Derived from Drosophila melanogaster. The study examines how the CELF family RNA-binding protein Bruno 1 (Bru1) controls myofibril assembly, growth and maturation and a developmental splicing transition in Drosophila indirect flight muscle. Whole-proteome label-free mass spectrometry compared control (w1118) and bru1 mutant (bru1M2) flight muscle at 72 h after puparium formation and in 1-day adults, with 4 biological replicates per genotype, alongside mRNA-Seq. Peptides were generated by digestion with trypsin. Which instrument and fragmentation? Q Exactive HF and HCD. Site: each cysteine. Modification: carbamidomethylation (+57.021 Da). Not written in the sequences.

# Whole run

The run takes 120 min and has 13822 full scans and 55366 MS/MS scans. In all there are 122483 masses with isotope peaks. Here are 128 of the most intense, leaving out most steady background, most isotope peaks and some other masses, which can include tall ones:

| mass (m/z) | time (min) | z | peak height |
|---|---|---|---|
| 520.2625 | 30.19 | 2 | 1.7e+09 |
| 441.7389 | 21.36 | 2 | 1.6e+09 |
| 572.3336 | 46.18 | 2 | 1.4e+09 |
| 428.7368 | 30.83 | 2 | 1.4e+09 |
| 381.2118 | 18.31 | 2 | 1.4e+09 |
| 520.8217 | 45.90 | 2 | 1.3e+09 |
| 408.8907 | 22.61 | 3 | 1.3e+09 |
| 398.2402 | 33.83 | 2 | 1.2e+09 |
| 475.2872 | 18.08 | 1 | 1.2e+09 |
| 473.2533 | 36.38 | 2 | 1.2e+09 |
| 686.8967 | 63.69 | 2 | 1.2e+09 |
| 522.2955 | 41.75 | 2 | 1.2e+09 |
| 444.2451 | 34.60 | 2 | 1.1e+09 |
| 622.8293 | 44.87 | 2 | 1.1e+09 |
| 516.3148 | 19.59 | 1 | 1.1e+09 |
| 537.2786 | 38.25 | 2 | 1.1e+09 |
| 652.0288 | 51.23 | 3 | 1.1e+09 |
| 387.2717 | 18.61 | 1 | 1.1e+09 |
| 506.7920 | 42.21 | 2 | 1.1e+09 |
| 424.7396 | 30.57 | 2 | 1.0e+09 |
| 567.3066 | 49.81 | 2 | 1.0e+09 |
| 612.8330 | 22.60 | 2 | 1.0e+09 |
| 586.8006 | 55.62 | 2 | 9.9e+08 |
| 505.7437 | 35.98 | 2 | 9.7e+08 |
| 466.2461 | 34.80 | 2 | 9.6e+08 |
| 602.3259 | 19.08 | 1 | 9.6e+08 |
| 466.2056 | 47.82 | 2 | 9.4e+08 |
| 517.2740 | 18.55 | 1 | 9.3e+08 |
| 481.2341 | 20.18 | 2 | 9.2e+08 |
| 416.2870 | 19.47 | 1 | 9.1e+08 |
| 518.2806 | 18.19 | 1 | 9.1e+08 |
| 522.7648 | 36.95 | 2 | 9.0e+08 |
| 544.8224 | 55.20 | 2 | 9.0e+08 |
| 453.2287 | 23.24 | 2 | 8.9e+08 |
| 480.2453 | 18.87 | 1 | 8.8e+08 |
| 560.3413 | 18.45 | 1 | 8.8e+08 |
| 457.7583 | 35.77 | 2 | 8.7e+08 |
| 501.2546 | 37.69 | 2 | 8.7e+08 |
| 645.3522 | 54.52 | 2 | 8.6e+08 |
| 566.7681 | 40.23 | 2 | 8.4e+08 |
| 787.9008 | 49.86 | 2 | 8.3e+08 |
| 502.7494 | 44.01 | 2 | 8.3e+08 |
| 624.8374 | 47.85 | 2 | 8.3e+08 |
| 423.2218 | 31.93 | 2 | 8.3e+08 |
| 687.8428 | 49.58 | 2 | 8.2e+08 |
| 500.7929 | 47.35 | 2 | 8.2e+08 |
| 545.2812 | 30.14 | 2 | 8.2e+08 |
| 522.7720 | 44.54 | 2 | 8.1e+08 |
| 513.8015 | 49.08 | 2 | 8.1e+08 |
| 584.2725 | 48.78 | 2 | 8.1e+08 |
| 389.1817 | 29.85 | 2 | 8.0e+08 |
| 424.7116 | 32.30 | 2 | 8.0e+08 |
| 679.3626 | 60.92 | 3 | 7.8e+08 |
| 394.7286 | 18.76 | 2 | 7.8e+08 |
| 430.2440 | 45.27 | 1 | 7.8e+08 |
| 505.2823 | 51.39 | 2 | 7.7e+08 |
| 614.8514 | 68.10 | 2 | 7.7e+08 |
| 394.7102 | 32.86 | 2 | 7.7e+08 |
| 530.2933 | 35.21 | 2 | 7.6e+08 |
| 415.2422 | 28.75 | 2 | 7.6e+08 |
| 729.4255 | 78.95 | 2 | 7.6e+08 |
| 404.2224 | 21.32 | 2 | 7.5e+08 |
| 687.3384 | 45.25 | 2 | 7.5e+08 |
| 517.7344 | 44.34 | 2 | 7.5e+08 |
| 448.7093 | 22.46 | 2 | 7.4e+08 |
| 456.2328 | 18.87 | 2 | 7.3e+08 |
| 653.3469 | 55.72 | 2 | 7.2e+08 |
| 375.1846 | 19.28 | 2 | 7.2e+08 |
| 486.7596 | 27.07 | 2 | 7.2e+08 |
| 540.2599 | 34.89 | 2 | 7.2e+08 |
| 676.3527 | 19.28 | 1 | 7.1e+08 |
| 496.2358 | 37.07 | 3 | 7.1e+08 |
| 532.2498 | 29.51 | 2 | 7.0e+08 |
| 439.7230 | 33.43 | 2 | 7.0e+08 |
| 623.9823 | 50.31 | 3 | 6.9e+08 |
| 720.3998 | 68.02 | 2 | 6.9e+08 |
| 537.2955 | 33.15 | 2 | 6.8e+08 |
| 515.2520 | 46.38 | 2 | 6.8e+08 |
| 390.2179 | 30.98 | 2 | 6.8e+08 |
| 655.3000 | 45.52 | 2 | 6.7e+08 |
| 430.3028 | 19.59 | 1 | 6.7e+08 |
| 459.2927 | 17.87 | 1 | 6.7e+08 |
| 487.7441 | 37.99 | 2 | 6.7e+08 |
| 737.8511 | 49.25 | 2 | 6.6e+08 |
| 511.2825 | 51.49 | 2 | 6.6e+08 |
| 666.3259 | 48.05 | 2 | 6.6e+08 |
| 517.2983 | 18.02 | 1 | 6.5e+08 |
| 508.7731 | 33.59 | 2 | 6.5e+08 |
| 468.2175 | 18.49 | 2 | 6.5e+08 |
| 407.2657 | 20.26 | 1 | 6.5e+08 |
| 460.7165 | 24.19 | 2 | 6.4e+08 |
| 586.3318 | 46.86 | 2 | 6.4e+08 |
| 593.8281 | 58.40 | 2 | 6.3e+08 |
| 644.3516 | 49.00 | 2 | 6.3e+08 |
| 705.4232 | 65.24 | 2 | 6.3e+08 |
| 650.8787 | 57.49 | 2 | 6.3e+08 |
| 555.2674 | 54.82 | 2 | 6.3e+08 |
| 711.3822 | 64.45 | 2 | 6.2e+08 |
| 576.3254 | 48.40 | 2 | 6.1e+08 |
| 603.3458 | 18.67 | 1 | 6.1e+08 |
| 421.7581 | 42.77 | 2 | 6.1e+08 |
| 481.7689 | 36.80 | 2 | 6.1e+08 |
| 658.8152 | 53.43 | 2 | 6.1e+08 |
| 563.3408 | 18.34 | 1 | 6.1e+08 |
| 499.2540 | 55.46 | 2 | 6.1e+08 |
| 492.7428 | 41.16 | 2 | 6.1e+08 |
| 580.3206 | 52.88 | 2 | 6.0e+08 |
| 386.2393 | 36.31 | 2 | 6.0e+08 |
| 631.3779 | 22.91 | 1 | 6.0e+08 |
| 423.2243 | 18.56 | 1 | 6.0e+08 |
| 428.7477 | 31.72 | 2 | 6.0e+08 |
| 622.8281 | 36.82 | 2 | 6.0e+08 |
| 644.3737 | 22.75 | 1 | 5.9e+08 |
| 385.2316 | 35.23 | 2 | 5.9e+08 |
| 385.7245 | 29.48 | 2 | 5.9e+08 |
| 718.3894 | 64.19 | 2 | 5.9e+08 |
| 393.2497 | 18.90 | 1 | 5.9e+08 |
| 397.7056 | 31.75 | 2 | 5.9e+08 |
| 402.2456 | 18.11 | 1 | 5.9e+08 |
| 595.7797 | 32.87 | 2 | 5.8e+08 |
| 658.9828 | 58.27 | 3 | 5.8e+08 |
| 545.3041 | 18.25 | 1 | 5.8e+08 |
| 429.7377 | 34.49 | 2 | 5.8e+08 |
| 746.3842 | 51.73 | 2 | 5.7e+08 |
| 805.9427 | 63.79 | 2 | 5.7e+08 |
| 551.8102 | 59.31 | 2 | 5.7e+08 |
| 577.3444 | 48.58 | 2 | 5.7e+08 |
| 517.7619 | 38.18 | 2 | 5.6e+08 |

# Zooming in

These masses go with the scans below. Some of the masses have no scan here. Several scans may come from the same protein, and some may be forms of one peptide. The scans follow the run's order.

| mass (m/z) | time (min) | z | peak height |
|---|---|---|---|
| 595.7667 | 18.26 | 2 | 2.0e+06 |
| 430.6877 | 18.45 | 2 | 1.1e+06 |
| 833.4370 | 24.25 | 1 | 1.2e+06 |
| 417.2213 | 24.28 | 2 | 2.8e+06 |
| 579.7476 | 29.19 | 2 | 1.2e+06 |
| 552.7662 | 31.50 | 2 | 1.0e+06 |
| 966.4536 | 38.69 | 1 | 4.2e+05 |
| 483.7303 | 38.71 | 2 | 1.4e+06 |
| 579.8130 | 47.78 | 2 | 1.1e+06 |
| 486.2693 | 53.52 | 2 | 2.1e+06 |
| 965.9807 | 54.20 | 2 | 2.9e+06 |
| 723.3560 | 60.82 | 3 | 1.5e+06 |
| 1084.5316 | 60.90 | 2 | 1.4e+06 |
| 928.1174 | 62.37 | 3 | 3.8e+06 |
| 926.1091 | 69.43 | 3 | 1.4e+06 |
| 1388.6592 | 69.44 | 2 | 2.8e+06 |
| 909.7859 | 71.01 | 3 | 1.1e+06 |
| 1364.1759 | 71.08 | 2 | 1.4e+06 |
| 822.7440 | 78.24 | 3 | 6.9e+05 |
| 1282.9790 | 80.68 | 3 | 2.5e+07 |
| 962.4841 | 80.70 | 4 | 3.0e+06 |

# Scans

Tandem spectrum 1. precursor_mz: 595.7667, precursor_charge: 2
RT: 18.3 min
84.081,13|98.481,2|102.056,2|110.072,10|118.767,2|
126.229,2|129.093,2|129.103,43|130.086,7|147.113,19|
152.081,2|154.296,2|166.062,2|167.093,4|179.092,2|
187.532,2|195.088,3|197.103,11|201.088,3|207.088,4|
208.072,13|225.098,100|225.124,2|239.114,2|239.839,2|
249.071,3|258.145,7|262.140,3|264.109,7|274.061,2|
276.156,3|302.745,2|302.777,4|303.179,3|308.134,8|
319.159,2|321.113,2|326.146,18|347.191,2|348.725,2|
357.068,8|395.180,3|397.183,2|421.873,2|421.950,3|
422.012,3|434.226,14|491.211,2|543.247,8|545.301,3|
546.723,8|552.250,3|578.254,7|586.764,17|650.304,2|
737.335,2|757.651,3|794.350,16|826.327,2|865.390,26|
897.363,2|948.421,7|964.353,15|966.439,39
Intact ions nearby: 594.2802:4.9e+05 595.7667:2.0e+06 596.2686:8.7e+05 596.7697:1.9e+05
Suggested sequence: SHTAGSTDSAEK
Match confidence: 99%
From: Otopetrin-like a, isoform A (OtopLa, Q9W4A6)
Peak annotations: 147.113 [y(1)], 276.156 [y(2)], 347.191 [y(3)], 434.226 [y(4)], 650.304 [y(6)], 737.335 [y(7)], 794.350 [y(8)], 865.390 [y(9)], 966.439 [y(10)], 552.250 [y(11)++], 225.098 [b(2)], 326.146 [b(3)], 397.183 [b(4)], 129.103 [y(1)-H2O], 130.086 [y(1)-NH3], 258.145 [y(2)-H2O], 948.421 [y(10)-H2O], 543.247 [y(11)-H2O++], 207.088 [b(2)-H2O], 308.134 [b(3)-H2O], 826.327 [b(9)-H2O], 897.363 [b(10)-H2O], 197.103 [a(2)], 586.764 [prec-H2O++], 201.088 [internal-AE], 239.114 [internal-HT], 84.081 [immonium K-NH3], 102.056 [immonium E], 110.072 [immonium H]

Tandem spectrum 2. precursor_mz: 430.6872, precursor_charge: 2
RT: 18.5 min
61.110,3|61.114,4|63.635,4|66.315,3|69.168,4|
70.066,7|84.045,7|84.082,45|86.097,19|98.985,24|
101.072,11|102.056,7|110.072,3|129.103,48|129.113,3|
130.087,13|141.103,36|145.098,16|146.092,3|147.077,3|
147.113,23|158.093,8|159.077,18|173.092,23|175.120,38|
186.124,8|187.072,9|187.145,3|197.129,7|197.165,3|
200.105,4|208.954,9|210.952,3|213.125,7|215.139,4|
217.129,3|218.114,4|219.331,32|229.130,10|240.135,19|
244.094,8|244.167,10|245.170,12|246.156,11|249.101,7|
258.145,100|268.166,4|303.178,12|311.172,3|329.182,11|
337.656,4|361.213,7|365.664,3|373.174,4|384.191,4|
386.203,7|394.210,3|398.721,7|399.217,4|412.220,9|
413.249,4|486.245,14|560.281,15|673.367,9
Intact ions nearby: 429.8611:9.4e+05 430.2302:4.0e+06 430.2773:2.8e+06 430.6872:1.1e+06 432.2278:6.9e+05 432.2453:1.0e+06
Suggested sequence: DAGMSHSR
Match confidence: 90%
From: Gelsolin (Gel, Q07171)
Peak annotations: 175.120 [y(1)], 399.217 [y(3)], 486.245 [y(4)], 337.656 [y(6)++], 373.174 [y(7)++], 187.072 [b(2)], 244.094 [b(3)], 158.093 [y(1)-NH3], 159.077 [a(2)], 110.072 [immonium H], 129.113 [immonium R]

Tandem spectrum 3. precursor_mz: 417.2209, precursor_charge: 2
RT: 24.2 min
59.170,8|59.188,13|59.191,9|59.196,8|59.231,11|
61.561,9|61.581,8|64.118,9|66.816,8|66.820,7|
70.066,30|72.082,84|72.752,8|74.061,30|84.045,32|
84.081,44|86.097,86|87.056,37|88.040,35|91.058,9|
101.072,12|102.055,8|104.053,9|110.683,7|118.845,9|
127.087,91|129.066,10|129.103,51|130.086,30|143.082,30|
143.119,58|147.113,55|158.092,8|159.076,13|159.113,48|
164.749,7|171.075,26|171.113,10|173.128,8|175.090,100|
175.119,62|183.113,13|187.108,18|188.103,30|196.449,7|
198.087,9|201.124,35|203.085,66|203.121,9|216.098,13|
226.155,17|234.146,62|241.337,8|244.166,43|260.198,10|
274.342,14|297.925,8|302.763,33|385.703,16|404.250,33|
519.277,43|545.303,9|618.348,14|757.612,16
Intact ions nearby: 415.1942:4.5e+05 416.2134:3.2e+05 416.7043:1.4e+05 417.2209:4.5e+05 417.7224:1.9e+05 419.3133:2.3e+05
Suggested sequence: NTVDGISK
Match confidence: 98%
From: Otopetrin-like a, isoform A (OtopLa, Q9W4A6)
Peak annotations: 147.113 [y(1)], 234.146 [y(2)], 404.250 [y(4)], 519.277 [y(5)], 618.348 [y(6)], 216.098 [b(2)], 129.103 [y(1)-H2O], 130.086 [y(1)-NH3], 198.087 [b(2)-H2O], 87.056 [a(1)], 188.103 [a(2)], 72.082 [immonium V], 74.061 [immonium T], 84.081 [immonium K-NH3], 86.097 [immonium L/I], 88.040 [immonium D]

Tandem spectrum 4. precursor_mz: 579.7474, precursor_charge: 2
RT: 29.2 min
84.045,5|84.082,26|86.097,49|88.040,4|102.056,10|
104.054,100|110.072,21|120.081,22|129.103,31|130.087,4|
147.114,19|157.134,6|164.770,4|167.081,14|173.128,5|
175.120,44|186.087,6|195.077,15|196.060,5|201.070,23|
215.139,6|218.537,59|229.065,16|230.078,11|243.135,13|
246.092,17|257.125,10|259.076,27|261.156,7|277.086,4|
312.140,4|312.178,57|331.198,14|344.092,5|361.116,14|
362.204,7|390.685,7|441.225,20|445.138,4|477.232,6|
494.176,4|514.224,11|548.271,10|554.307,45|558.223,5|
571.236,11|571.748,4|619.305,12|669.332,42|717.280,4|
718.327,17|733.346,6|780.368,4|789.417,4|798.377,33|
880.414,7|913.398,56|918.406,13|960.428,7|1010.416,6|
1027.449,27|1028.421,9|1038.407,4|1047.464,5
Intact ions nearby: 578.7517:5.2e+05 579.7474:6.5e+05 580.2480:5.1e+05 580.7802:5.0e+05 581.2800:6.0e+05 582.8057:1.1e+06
Suggested sequence: MNDEDLEHR
Match confidence: 99%
From: Otopetrin-like a, isoform A (OtopLa, Q9W4A6)
Peak annotations: 175.120 [y(1)], 312.178 [y(2)], 441.225 [y(3)], 554.307 [y(4)], 669.332 [y(5)], 798.377 [y(6)], 913.398 [y(7)], 1027.449 [y(8)], 514.224 [y(8)++], 246.092 [b(2)], 361.116 [b(3)], 780.368 [y(6)-H2O], 390.685 [y(6)-H2O++], 1010.416 [y(8)-NH3], 229.065 [b(2)-NH3], 344.092 [b(3)-NH3], 571.236 [prec-NH3++], 215.139 [internal-LE-CO], 230.078 [internal-ND], 243.135 [internal-LE], 84.045 [immonium E-H2O], 86.097 [immonium L/I], 88.040 [immonium D], 102.056 [immonium E], 104.054 [immonium M], 110.072 [immonium H]

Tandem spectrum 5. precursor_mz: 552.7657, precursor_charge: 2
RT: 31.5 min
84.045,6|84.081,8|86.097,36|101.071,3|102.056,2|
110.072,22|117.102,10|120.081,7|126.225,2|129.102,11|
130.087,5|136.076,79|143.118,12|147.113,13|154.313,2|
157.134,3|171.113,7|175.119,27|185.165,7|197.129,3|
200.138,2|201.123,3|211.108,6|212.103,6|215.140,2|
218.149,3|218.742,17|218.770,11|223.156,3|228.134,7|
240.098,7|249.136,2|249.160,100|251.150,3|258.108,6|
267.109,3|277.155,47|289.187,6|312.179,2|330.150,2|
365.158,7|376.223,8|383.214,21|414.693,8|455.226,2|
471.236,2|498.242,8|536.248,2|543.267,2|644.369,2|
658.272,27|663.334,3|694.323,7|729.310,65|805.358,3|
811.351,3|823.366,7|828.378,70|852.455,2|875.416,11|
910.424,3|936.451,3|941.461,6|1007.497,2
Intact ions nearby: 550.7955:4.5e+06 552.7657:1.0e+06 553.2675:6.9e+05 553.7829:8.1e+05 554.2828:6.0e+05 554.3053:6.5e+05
Suggested sequence: YLVACDAHR
Match confidence: 99%
From: Actin-interacting protein 1 (flr, Q9VU68)
Peak annotations: 175.119 [y(1)], 312.179 [y(2)], 383.214 [y(3)], 498.242 [y(4)], 658.272 [y(5)], 729.310 [y(6)], 365.158 [y(6)++], 828.378 [y(7)], 414.693 [y(7)++], 941.461 [y(8)], 471.236 [y(8)++], 277.155 [b(2)], 376.223 [b(3)], 811.351 [y(7)-NH3], 249.160 [a(2)], 143.118 [internal-VA-CO], 171.113 [internal-VA], 86.097 [immonium L/I], 110.072 [immonium H], 136.076 [immonium Y]

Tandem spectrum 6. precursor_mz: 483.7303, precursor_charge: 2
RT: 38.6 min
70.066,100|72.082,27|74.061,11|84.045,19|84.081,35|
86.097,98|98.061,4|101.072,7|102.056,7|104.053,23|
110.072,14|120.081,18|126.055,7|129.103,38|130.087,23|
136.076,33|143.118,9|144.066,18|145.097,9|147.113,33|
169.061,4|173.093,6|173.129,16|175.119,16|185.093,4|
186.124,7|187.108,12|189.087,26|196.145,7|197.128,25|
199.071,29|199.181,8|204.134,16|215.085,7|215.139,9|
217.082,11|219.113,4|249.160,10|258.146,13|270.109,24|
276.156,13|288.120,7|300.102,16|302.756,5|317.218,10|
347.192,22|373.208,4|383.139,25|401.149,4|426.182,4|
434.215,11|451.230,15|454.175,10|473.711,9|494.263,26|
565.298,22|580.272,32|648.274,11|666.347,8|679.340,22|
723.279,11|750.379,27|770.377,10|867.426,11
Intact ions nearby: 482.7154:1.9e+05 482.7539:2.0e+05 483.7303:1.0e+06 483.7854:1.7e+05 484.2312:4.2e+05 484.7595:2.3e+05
Suggested sequence: DTAVEFER
Match confidence: 99%
From: Spectrin beta chain (beta-Spec, M9PF16)
Peak annotations: 175.119 [y(1)], 451.230 [y(3)], 580.272 [y(4)], 679.340 [y(5)], 750.379 [y(6)], 217.082 [b(2)], 288.120 [b(3)], 199.071 [b(2)-H2O], 270.109 [b(3)-H2O], 189.087 [a(2)], 72.082 [immonium V], 74.061 [immonium T], 84.045 [immonium E-H2O], 102.056 [immonium E], 120.081 [immonium F]

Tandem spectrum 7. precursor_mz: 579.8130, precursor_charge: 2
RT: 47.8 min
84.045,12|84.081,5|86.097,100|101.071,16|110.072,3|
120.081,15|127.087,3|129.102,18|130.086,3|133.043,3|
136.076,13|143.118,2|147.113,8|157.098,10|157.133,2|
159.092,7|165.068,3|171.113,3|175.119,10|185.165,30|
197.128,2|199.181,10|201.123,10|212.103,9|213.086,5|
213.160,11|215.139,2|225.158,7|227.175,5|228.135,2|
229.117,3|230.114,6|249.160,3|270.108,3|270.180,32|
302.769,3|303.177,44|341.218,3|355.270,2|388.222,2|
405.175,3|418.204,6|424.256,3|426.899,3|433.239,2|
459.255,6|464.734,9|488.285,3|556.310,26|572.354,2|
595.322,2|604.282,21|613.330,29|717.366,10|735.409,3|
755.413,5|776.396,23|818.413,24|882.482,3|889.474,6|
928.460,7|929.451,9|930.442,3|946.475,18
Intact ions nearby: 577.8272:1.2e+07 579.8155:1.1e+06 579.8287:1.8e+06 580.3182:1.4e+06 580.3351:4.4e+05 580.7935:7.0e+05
Suggested sequence: IVQTIWDQR
Match confidence: 90%
From: Tetraspanin (Tsp42Ed, Q7JWV7)
Peak annotations: 175.119 [y(1)], 303.177 [y(2)], 418.204 [y(3)], 604.282 [y(4)], 717.366 [y(5)], 818.413 [y(6)], 946.475 [y(7)], 213.160 [b(2)], 341.218 [b(3)], 928.460 [y(7)-H2O], 929.451 [y(7)-NH3], 464.734 [y(7)-H2O++], 424.256 [b(4)-H2O], 185.165 [a(2)], 197.128 [internal-TI-H2O], 212.103 [internal-QT-H2O], 215.139 [internal-TI], 228.135 [internal-VQ], 230.114 [internal-QT], 84.045 [immonium Q-NH3], 86.097 [immonium L/I], 101.071 [immonium Q], 159.092 [immonium W]

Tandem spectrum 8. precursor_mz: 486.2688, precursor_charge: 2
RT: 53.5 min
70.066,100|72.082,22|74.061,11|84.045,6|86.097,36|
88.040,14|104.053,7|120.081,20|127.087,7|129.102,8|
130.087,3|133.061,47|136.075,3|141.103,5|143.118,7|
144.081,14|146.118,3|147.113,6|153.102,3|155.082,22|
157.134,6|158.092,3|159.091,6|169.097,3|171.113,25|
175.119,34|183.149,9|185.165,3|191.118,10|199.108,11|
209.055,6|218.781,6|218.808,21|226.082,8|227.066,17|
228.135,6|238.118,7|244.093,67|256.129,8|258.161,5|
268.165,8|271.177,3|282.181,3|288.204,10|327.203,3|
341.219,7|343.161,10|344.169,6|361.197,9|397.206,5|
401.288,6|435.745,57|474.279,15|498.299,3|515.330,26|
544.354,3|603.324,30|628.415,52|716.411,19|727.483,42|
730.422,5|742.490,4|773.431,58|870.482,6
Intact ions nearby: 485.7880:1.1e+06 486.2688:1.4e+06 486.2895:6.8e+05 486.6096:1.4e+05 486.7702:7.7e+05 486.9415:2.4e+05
Suggested sequence: TPGLEIWR
Match confidence: 99%
From: Gelsolin (Gel, Q07171)
Peak annotations: 175.119 [y(1)], 361.197 [y(2)], 474.279 [y(3)], 603.324 [y(4)], 716.411 [y(5)], 773.431 [y(6)], 870.482 [y(7)], 435.745 [y(7)++], 199.108 [b(2)], 256.129 [b(3)], 158.092 [y(1)-NH3], 344.169 [y(2)-NH3], 238.118 [b(3)-H2O], 74.061 [a(1)], 171.113 [a(2)], 228.135 [a(3)], 127.087 [internal-PG-CO], 155.082 [internal-PG], 268.165 [internal-PGL], 397.206 [internal-PGLE], 70.066 [immonium P], 84.045 [immonium E-H2O], 86.097 [immonium L/I], 159.091 [immonium W]

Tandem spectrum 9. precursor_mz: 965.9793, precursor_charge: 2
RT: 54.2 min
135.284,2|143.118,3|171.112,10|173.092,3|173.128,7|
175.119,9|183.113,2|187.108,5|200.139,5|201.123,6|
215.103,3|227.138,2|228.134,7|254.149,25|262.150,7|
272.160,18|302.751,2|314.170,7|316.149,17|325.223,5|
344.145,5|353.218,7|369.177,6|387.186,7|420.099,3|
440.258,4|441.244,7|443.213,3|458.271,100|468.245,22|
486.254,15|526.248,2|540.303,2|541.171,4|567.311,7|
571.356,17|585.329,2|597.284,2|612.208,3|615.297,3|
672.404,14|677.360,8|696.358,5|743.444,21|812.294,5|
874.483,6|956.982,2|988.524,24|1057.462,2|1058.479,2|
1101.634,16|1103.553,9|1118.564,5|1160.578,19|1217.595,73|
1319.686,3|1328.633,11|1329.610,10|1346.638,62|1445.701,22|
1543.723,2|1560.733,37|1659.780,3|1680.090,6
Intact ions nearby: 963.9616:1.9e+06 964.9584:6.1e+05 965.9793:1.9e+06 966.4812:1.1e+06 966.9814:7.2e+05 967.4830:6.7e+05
Suggested sequence: VATVDVEGGDNMATLPVSR
Match confidence: 99%
From: Otopetrin-like a, isoform A (OtopLa, Q9W4A6)
Peak annotations: 175.119 [y(1)], 262.150 [y(2)], 458.271 [y(4)], 571.356 [y(5)], 672.404 [y(6)], 743.444 [y(7)], 874.483 [y(8)], 988.524 [y(9)], 1103.553 [y(10)], 1160.578 [y(11)], 1217.595 [y(12)], 1346.638 [y(13)], 1445.701 [y(14)], 1560.733 [y(15)], 1659.780 [y(16)], 171.112 [b(2)], 272.160 [b(3)], 486.254 [b(5)], 585.329 [b(6)], 440.258 [y(4)-H2O], 441.244 [y(4)-NH3], 1328.633 [y(13)-H2O], 1329.610 [y(13)-NH3], 1543.723 [y(15)-NH3], 254.149 [b(3)-H2O], 353.218 [b(4)-H2O], 468.245 [b(5)-H2O], 567.311 [b(6)-H2O], 696.358 [b(7)-H2O], 143.118 [a(2)], 956.982 [prec-H2O++], 173.092 [internal-AT], 173.128 [internal-TV-CO], 183.113 [internal-TV-H2O], 187.108 [internal-VS], 201.123 [internal-TV], 215.103 [internal-VD], 314.170 [internal-VDV], 316.149 [internal-TVD], 344.145 [internal-DVE], 387.186 [internal-ATVD], 443.213 [internal-VDVE]

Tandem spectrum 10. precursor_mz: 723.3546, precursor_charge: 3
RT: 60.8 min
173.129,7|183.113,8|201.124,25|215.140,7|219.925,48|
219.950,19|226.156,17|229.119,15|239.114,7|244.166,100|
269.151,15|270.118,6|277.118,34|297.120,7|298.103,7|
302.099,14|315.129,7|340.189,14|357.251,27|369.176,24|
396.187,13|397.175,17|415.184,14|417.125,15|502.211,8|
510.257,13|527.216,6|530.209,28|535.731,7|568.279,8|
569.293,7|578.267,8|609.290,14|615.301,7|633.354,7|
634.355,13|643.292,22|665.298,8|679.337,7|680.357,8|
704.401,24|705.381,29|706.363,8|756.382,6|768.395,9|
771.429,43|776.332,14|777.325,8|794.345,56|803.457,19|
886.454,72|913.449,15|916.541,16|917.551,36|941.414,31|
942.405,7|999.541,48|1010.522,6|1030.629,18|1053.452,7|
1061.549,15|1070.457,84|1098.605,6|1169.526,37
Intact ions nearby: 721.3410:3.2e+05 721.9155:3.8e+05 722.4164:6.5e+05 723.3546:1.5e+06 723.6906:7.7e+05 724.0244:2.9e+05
Suggested sequence: THAGPNSEFEVLDGEDILPK
Match confidence: 99%
From: Otopetrin-like a, isoform A (OtopLa, Q9W4A6)
Peak annotations: 244.166 [y(2)], 357.251 [y(3)], 771.429 [y(7)], 886.454 [y(8)], 999.541 [y(9)], 1098.605 [y(10)], 239.114 [b(2)], 578.267 [b(6)], 665.298 [b(7)], 794.345 [b(8)], 941.414 [b(9)], 1070.457 [b(10)], 535.731 [b(10)++], 1169.526 [b(11)], 226.156 [y(2)-H2O], 776.332 [b(8)-H2O], 777.325 [b(8)-NH3], 527.216 [b(10)-NH3++], 201.124 [internal-EV-CO], 229.119 [internal-EV], 277.118 [internal-EF], 302.099 [internal-DGE], 415.184 [internal-LDGE], 417.125 [internal-DGED]

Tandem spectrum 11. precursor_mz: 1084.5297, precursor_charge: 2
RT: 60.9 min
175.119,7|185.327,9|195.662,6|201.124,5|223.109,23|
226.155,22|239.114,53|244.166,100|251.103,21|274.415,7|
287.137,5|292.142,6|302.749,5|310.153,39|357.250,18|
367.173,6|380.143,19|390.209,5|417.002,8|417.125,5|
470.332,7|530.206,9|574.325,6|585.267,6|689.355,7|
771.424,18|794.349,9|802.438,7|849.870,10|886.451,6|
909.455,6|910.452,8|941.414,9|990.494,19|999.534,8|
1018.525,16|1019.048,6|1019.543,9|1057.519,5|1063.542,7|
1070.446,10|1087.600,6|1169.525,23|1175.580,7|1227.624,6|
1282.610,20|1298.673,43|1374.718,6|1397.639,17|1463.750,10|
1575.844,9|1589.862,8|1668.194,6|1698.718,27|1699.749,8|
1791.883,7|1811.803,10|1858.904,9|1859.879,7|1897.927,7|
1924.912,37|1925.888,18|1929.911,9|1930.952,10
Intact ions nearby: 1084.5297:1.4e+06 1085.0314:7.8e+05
Same neutral mass as scan 10, at another charge and at about the same time. Recurring here: that scan's b(9), b(10), b(11), y(2), y(3), y(7), y(8) and y(9).
Suggested sequence: THAGPNSEFEVLDGEDILPK
Match confidence: 99%
From: Otopetrin-like a, isoform A (OtopLa, Q9W4A6)
Peak annotations: 244.166 [y(2)], 357.250 [y(3)], 470.332 [y(4)], 771.424 [y(7)], 886.451 [y(8)], 999.534 [y(9)], 1374.718 [y(12)], 1858.904 [y(17)], 1929.911 [y(18)], 239.114 [b(2)], 310.153 [b(3)], 367.173 [b(4)], 794.349 [b(8)], 941.414 [b(9)], 1070.446 [b(10)], 1169.525 [b(11)], 585.267 [b(11)++], 1282.610 [b(12)], 1397.639 [b(13)], 1698.718 [b(16)], 849.870 [b(16)++], 1811.803 [b(17)], 1924.912 [b(18)], 226.155 [y(2)-H2O], 292.142 [b(3)-H2O], 417.125 [internal-DGED]

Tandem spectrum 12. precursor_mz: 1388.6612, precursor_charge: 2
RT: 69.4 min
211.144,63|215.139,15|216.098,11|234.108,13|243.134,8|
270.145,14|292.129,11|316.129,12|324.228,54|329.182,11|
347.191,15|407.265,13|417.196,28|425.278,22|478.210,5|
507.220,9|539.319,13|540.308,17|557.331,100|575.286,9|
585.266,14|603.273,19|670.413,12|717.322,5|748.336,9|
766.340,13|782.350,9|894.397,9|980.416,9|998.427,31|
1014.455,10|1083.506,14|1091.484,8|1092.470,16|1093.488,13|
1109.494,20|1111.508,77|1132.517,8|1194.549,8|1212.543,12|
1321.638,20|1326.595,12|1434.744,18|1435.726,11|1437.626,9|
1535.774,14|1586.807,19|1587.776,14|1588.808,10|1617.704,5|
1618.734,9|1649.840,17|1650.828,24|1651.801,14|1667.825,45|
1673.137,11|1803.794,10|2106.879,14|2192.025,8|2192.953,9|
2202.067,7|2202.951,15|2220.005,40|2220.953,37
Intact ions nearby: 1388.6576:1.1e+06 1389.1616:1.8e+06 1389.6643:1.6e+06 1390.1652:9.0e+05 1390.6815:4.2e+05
Suggested sequence: SSIEWYQNTPPAEHSYSELPLLTN
Match confidence: 90%
From: Cytochrome c oxidase subunit 1 (mt:CoI, P00399)
Peak annotations: 234.108 [y(2)], 347.191 [y(3)], 557.331 [y(5)], 670.413 [y(6)], 1667.825 [y(15)], 417.196 [b(4)], 603.273 [b(5)], 766.340 [b(6)], 894.397 [b(7)], 1109.494 [b(9)], 2106.879 [b(18)], 2220.005 [b(19)], 216.098 [y(2)-H2O], 329.182 [y(3)-H2O], 539.319 [y(5)-H2O], 540.308 [y(5)-NH3], 1649.840 [y(15)-H2O], 1650.828 [y(15)-NH3], 270.145 [b(3)-H2O], 585.266 [b(5)-H2O], 748.336 [b(6)-H2O], 1091.484 [b(9)-H2O], 1092.470 [b(9)-NH3], 980.416 [b(17)-H2O++], 2202.951 [b(19)-NH3], 211.144 [internal-LP], 215.139 [internal-LT], 243.134 [internal-IE], 292.129 [internal-YQ], 316.129 [internal-EW], 324.228 [internal-LPL], 425.278 [internal-PLLT], 478.210 [internal-WYQ], 507.220 [internal-YQNT]

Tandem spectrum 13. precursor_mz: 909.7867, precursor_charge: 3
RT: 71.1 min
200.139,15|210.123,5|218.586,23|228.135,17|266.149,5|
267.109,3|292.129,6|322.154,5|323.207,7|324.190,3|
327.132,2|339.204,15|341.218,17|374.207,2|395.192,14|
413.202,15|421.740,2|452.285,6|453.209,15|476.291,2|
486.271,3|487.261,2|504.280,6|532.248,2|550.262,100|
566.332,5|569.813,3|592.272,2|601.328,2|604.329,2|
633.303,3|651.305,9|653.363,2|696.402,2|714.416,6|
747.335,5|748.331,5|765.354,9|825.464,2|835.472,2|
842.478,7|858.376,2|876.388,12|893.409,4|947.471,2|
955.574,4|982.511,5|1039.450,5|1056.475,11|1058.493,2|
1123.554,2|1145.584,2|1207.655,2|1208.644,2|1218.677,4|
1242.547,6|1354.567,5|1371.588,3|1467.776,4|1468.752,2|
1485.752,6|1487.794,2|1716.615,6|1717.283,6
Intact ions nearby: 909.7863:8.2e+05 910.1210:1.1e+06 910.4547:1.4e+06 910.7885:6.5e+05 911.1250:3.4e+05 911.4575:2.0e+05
Suggested sequence: QVIYPIQLNSSIEWYQNTPPAEH
Match confidence: 99%
From: Cytochrome c oxidase subunit 1 (mt:CoI, P00399)
Peak annotations: 453.209 [y(4)], 550.262 [y(5)], 651.305 [y(6)], 765.354 [y(7)], 893.409 [y(8)], 1056.475 [y(9)], 1242.547 [y(10)], 1371.588 [y(11)], 228.135 [b(2)], 341.218 [b(3)], 504.280 [b(4)], 601.328 [b(5)], 714.416 [b(6)], 842.478 [b(7)], 955.574 [b(8)], 267.109 [y(2)-H2O], 532.248 [y(5)-H2O], 633.303 [y(6)-H2O], 747.335 [y(7)-H2O], 748.331 [y(7)-NH3], 876.388 [y(8)-NH3], 1039.450 [y(9)-NH3], 1354.567 [y(11)-NH3], 210.123 [b(2)-H2O], 323.207 [b(3)-H2O], 324.190 [b(3)-NH3], 486.271 [b(4)-H2O], 487.261 [b(4)-NH3], 696.402 [b(6)-H2O], 825.464 [b(7)-NH3], 1467.776 [b(13)-H2O], 1468.752 [b(13)-NH3], 200.139 [a(2)], 266.149 [internal-PPA], 292.129 [internal-YQ], 339.204 [internal-PIQ], 374.207 [internal-IYP], 395.192 [internal-PPAE], 452.285 [internal-PIQL], 566.332 [internal-PIQLN], 592.272 [internal-IEWY], 653.363 [internal-PIQLNS]

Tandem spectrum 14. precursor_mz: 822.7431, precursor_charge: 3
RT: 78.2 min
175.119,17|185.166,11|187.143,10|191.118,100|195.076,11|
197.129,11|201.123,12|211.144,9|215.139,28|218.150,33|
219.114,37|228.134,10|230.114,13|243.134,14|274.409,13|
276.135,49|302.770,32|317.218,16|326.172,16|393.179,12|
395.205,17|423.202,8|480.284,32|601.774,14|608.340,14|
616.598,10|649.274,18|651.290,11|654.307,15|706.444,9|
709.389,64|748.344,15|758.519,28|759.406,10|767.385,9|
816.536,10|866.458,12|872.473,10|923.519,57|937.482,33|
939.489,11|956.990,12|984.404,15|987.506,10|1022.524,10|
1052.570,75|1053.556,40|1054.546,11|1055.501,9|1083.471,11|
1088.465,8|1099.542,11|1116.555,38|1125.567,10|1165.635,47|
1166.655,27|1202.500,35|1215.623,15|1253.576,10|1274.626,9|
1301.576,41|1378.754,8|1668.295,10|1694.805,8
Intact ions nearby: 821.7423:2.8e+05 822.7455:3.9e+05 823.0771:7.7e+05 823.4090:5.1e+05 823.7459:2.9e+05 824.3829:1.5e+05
Suggested sequence: AFGFMPDHGQNVIETITQYVAK
Match confidence: 99%
From: Gelsolin (Gel, Q07171)
Peak annotations: 218.150 [y(2)], 317.218 [y(3)], 480.284 [y(4)], 608.340 [y(5)], 709.389 [y(6)], 923.519 [y(8)], 1052.570 [y(9)], 1165.635 [y(10)], 1378.754 [y(12)], 956.990 [y(17)++], 1022.524 [y(18)++], 219.114 [b(2)], 276.135 [b(3)], 423.202 [b(4)], 651.290 [b(6)], 1088.465 [b(10)], 1202.500 [b(11)], 1301.576 [b(12)], 201.123 [y(2)-NH3], 191.118 [a(2)], 395.205 [a(4)], 187.143 [internal-TI-CO], 197.129 [internal-TI-H2O], 215.139 [internal-TI], 230.114 [internal-TQ], 243.134 [internal-IE], 393.179 [internal-TQY]

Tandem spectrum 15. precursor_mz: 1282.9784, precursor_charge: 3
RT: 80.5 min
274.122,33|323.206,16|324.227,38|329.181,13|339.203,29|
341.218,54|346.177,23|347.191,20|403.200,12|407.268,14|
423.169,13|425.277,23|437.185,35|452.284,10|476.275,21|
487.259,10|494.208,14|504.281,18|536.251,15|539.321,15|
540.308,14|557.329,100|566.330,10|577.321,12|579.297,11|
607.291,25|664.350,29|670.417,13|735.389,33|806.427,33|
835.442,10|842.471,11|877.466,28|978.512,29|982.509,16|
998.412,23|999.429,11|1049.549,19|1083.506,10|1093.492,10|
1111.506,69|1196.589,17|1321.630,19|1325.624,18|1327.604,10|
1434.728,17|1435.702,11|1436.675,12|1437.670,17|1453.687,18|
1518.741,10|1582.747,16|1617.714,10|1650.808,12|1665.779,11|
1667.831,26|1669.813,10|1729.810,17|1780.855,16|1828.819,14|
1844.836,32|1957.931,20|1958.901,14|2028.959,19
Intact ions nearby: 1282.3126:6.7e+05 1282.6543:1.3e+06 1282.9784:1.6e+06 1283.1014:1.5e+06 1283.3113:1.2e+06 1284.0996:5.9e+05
Suggested sequence: QVIYPIQLNSSIEWYQNTPPAEHSYSELPLLTN at M+2
Match confidence: 80%
Also possible: QVIYPIQLN[Deamidated]SSIEWYQNTPPAEHSYSELPLLTN at M+1 - 5%
Either deamidation, or the instrument picked a heavier isotope.
From: Cytochrome c oxidase subunit 1 (mt:CoI, P00399)
Peak annotations, taking the likeliest candidate: 347.191 [y(3)], 557.329 [y(5)], 670.417 [y(6)], 1049.549 [y(9)], 1667.831 [y(15)], 341.218 [b(3)], 504.281 [b(4)], 842.471 [b(7)], 329.181 [y(3)-H2O], 539.321 [y(5)-H2O], 540.308 [y(5)-NH3], 1650.808 [y(15)-NH3], 1436.675 [y(25)-H2O++], 323.206 [b(3)-H2O], 487.259 [b(4)-NH3], 324.227 [internal-LPL], 339.203 [internal-PIQ], 425.277 [internal-PLLT], 452.284 [internal-PIQL], 566.330 [internal-PIQLN]

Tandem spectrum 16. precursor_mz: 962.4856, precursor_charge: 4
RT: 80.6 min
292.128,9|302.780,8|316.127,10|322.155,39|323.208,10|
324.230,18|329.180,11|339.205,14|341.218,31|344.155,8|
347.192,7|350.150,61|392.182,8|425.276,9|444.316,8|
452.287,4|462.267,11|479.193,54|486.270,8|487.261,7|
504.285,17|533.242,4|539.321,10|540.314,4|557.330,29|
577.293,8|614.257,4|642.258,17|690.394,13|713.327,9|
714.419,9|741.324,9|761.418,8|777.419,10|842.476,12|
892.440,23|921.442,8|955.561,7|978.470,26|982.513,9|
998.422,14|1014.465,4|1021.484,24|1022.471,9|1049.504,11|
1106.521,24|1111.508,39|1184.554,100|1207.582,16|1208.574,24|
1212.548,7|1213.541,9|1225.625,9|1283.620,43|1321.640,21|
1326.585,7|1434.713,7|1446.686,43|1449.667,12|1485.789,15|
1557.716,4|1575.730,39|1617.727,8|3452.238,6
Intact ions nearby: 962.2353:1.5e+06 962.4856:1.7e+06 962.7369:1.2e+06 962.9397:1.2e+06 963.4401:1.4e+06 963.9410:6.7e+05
Suggested sequence: QVIYPIQLNSSIEWYQNTPPAEHSYSELPLLTN at M+2
Match confidence: 85%
From: Cytochrome c oxidase subunit 1 (mt:CoI, P00399)
Peak annotations: 347.192 [y(3)], 557.330 [y(5)], 341.218 [b(3)], 504.285 [b(4)], 714.419 [b(6)], 842.476 [b(7)], 955.561 [b(8)], 1485.789 [b(13)], 329.180 [y(3)-H2O], 539.321 [y(5)-H2O], 323.208 [b(3)-H2O], 486.270 [b(4)-H2O]

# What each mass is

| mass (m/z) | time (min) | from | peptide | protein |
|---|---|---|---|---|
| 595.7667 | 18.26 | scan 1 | SHTAGSTDSAEK | OtopLa |
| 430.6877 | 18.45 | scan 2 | DAGMSHSR | Gel |
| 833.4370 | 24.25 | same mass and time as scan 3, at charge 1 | NTVDGISK | OtopLa |
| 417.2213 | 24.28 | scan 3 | NTVDGISK | OtopLa |
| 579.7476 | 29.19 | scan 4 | MNDEDLEHR | OtopLa |
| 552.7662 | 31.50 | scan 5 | YLVACDAHR | flr |
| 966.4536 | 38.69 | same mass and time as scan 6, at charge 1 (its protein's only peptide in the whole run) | DTAVEFER | beta-Spec (rests on one peptide) |
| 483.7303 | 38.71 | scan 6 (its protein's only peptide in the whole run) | DTAVEFER | beta-Spec (rests on one peptide) |
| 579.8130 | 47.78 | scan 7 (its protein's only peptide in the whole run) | IVQTIWDQR | Tsp42Ed (rests on one peptide) |
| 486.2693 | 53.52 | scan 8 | TPGLEIWR | Gel |
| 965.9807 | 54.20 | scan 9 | VATVDVEGGDNMATLPVSR | OtopLa |
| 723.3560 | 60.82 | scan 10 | THAGPNSEFEVLDGEDILPK | OtopLa |
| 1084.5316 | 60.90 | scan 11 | THAGPNSEFEVLDGEDILPK | OtopLa |
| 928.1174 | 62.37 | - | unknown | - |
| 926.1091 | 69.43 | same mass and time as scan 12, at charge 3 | SSIEWYQNTPPAEHSYSELPLLTN | mt:CoI |
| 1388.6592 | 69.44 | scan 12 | SSIEWYQNTPPAEHSYSELPLLTN | mt:CoI |
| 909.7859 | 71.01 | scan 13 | QVIYPIQLNSSIEWYQNTPPAEH | mt:CoI |
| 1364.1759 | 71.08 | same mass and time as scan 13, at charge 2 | QVIYPIQLNSSIEWYQNTPPAEH | mt:CoI |
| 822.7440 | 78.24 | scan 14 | AFGFMPDHGQNVIETITQYVAK | Gel |
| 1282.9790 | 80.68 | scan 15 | QVIYPIQLNSSIEWYQNTPPAEHSYSELPLLTN at M+2 (uncertain) | mt:CoI |
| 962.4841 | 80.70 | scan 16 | QVIYPIQLNSSIEWYQNTPPAEHSYSELPLLTN at M+2 | mt:CoI |

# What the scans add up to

- Scans 1, 3, 4, 9, 10 and 11: 5 peptides of Otopetrin-like a, isoform A (OtopLa, Q9W4A6). These scans cover residues 8-38, 334-353, 368-375 and 661-669 of its 916 residues.
- Scans 2, 8 and 14: 3 peptides of Gelsolin (Gel, Q07171). These scans cover residues 69-76, 407-414 and 447-468 of its 798 residues.
- Scans 12, 13, 15 and 16: 3 peptides of Cytochrome c oxidase subunit 1 (mt:CoI, P00399). These scans cover residues 479-511 of its 511 residues.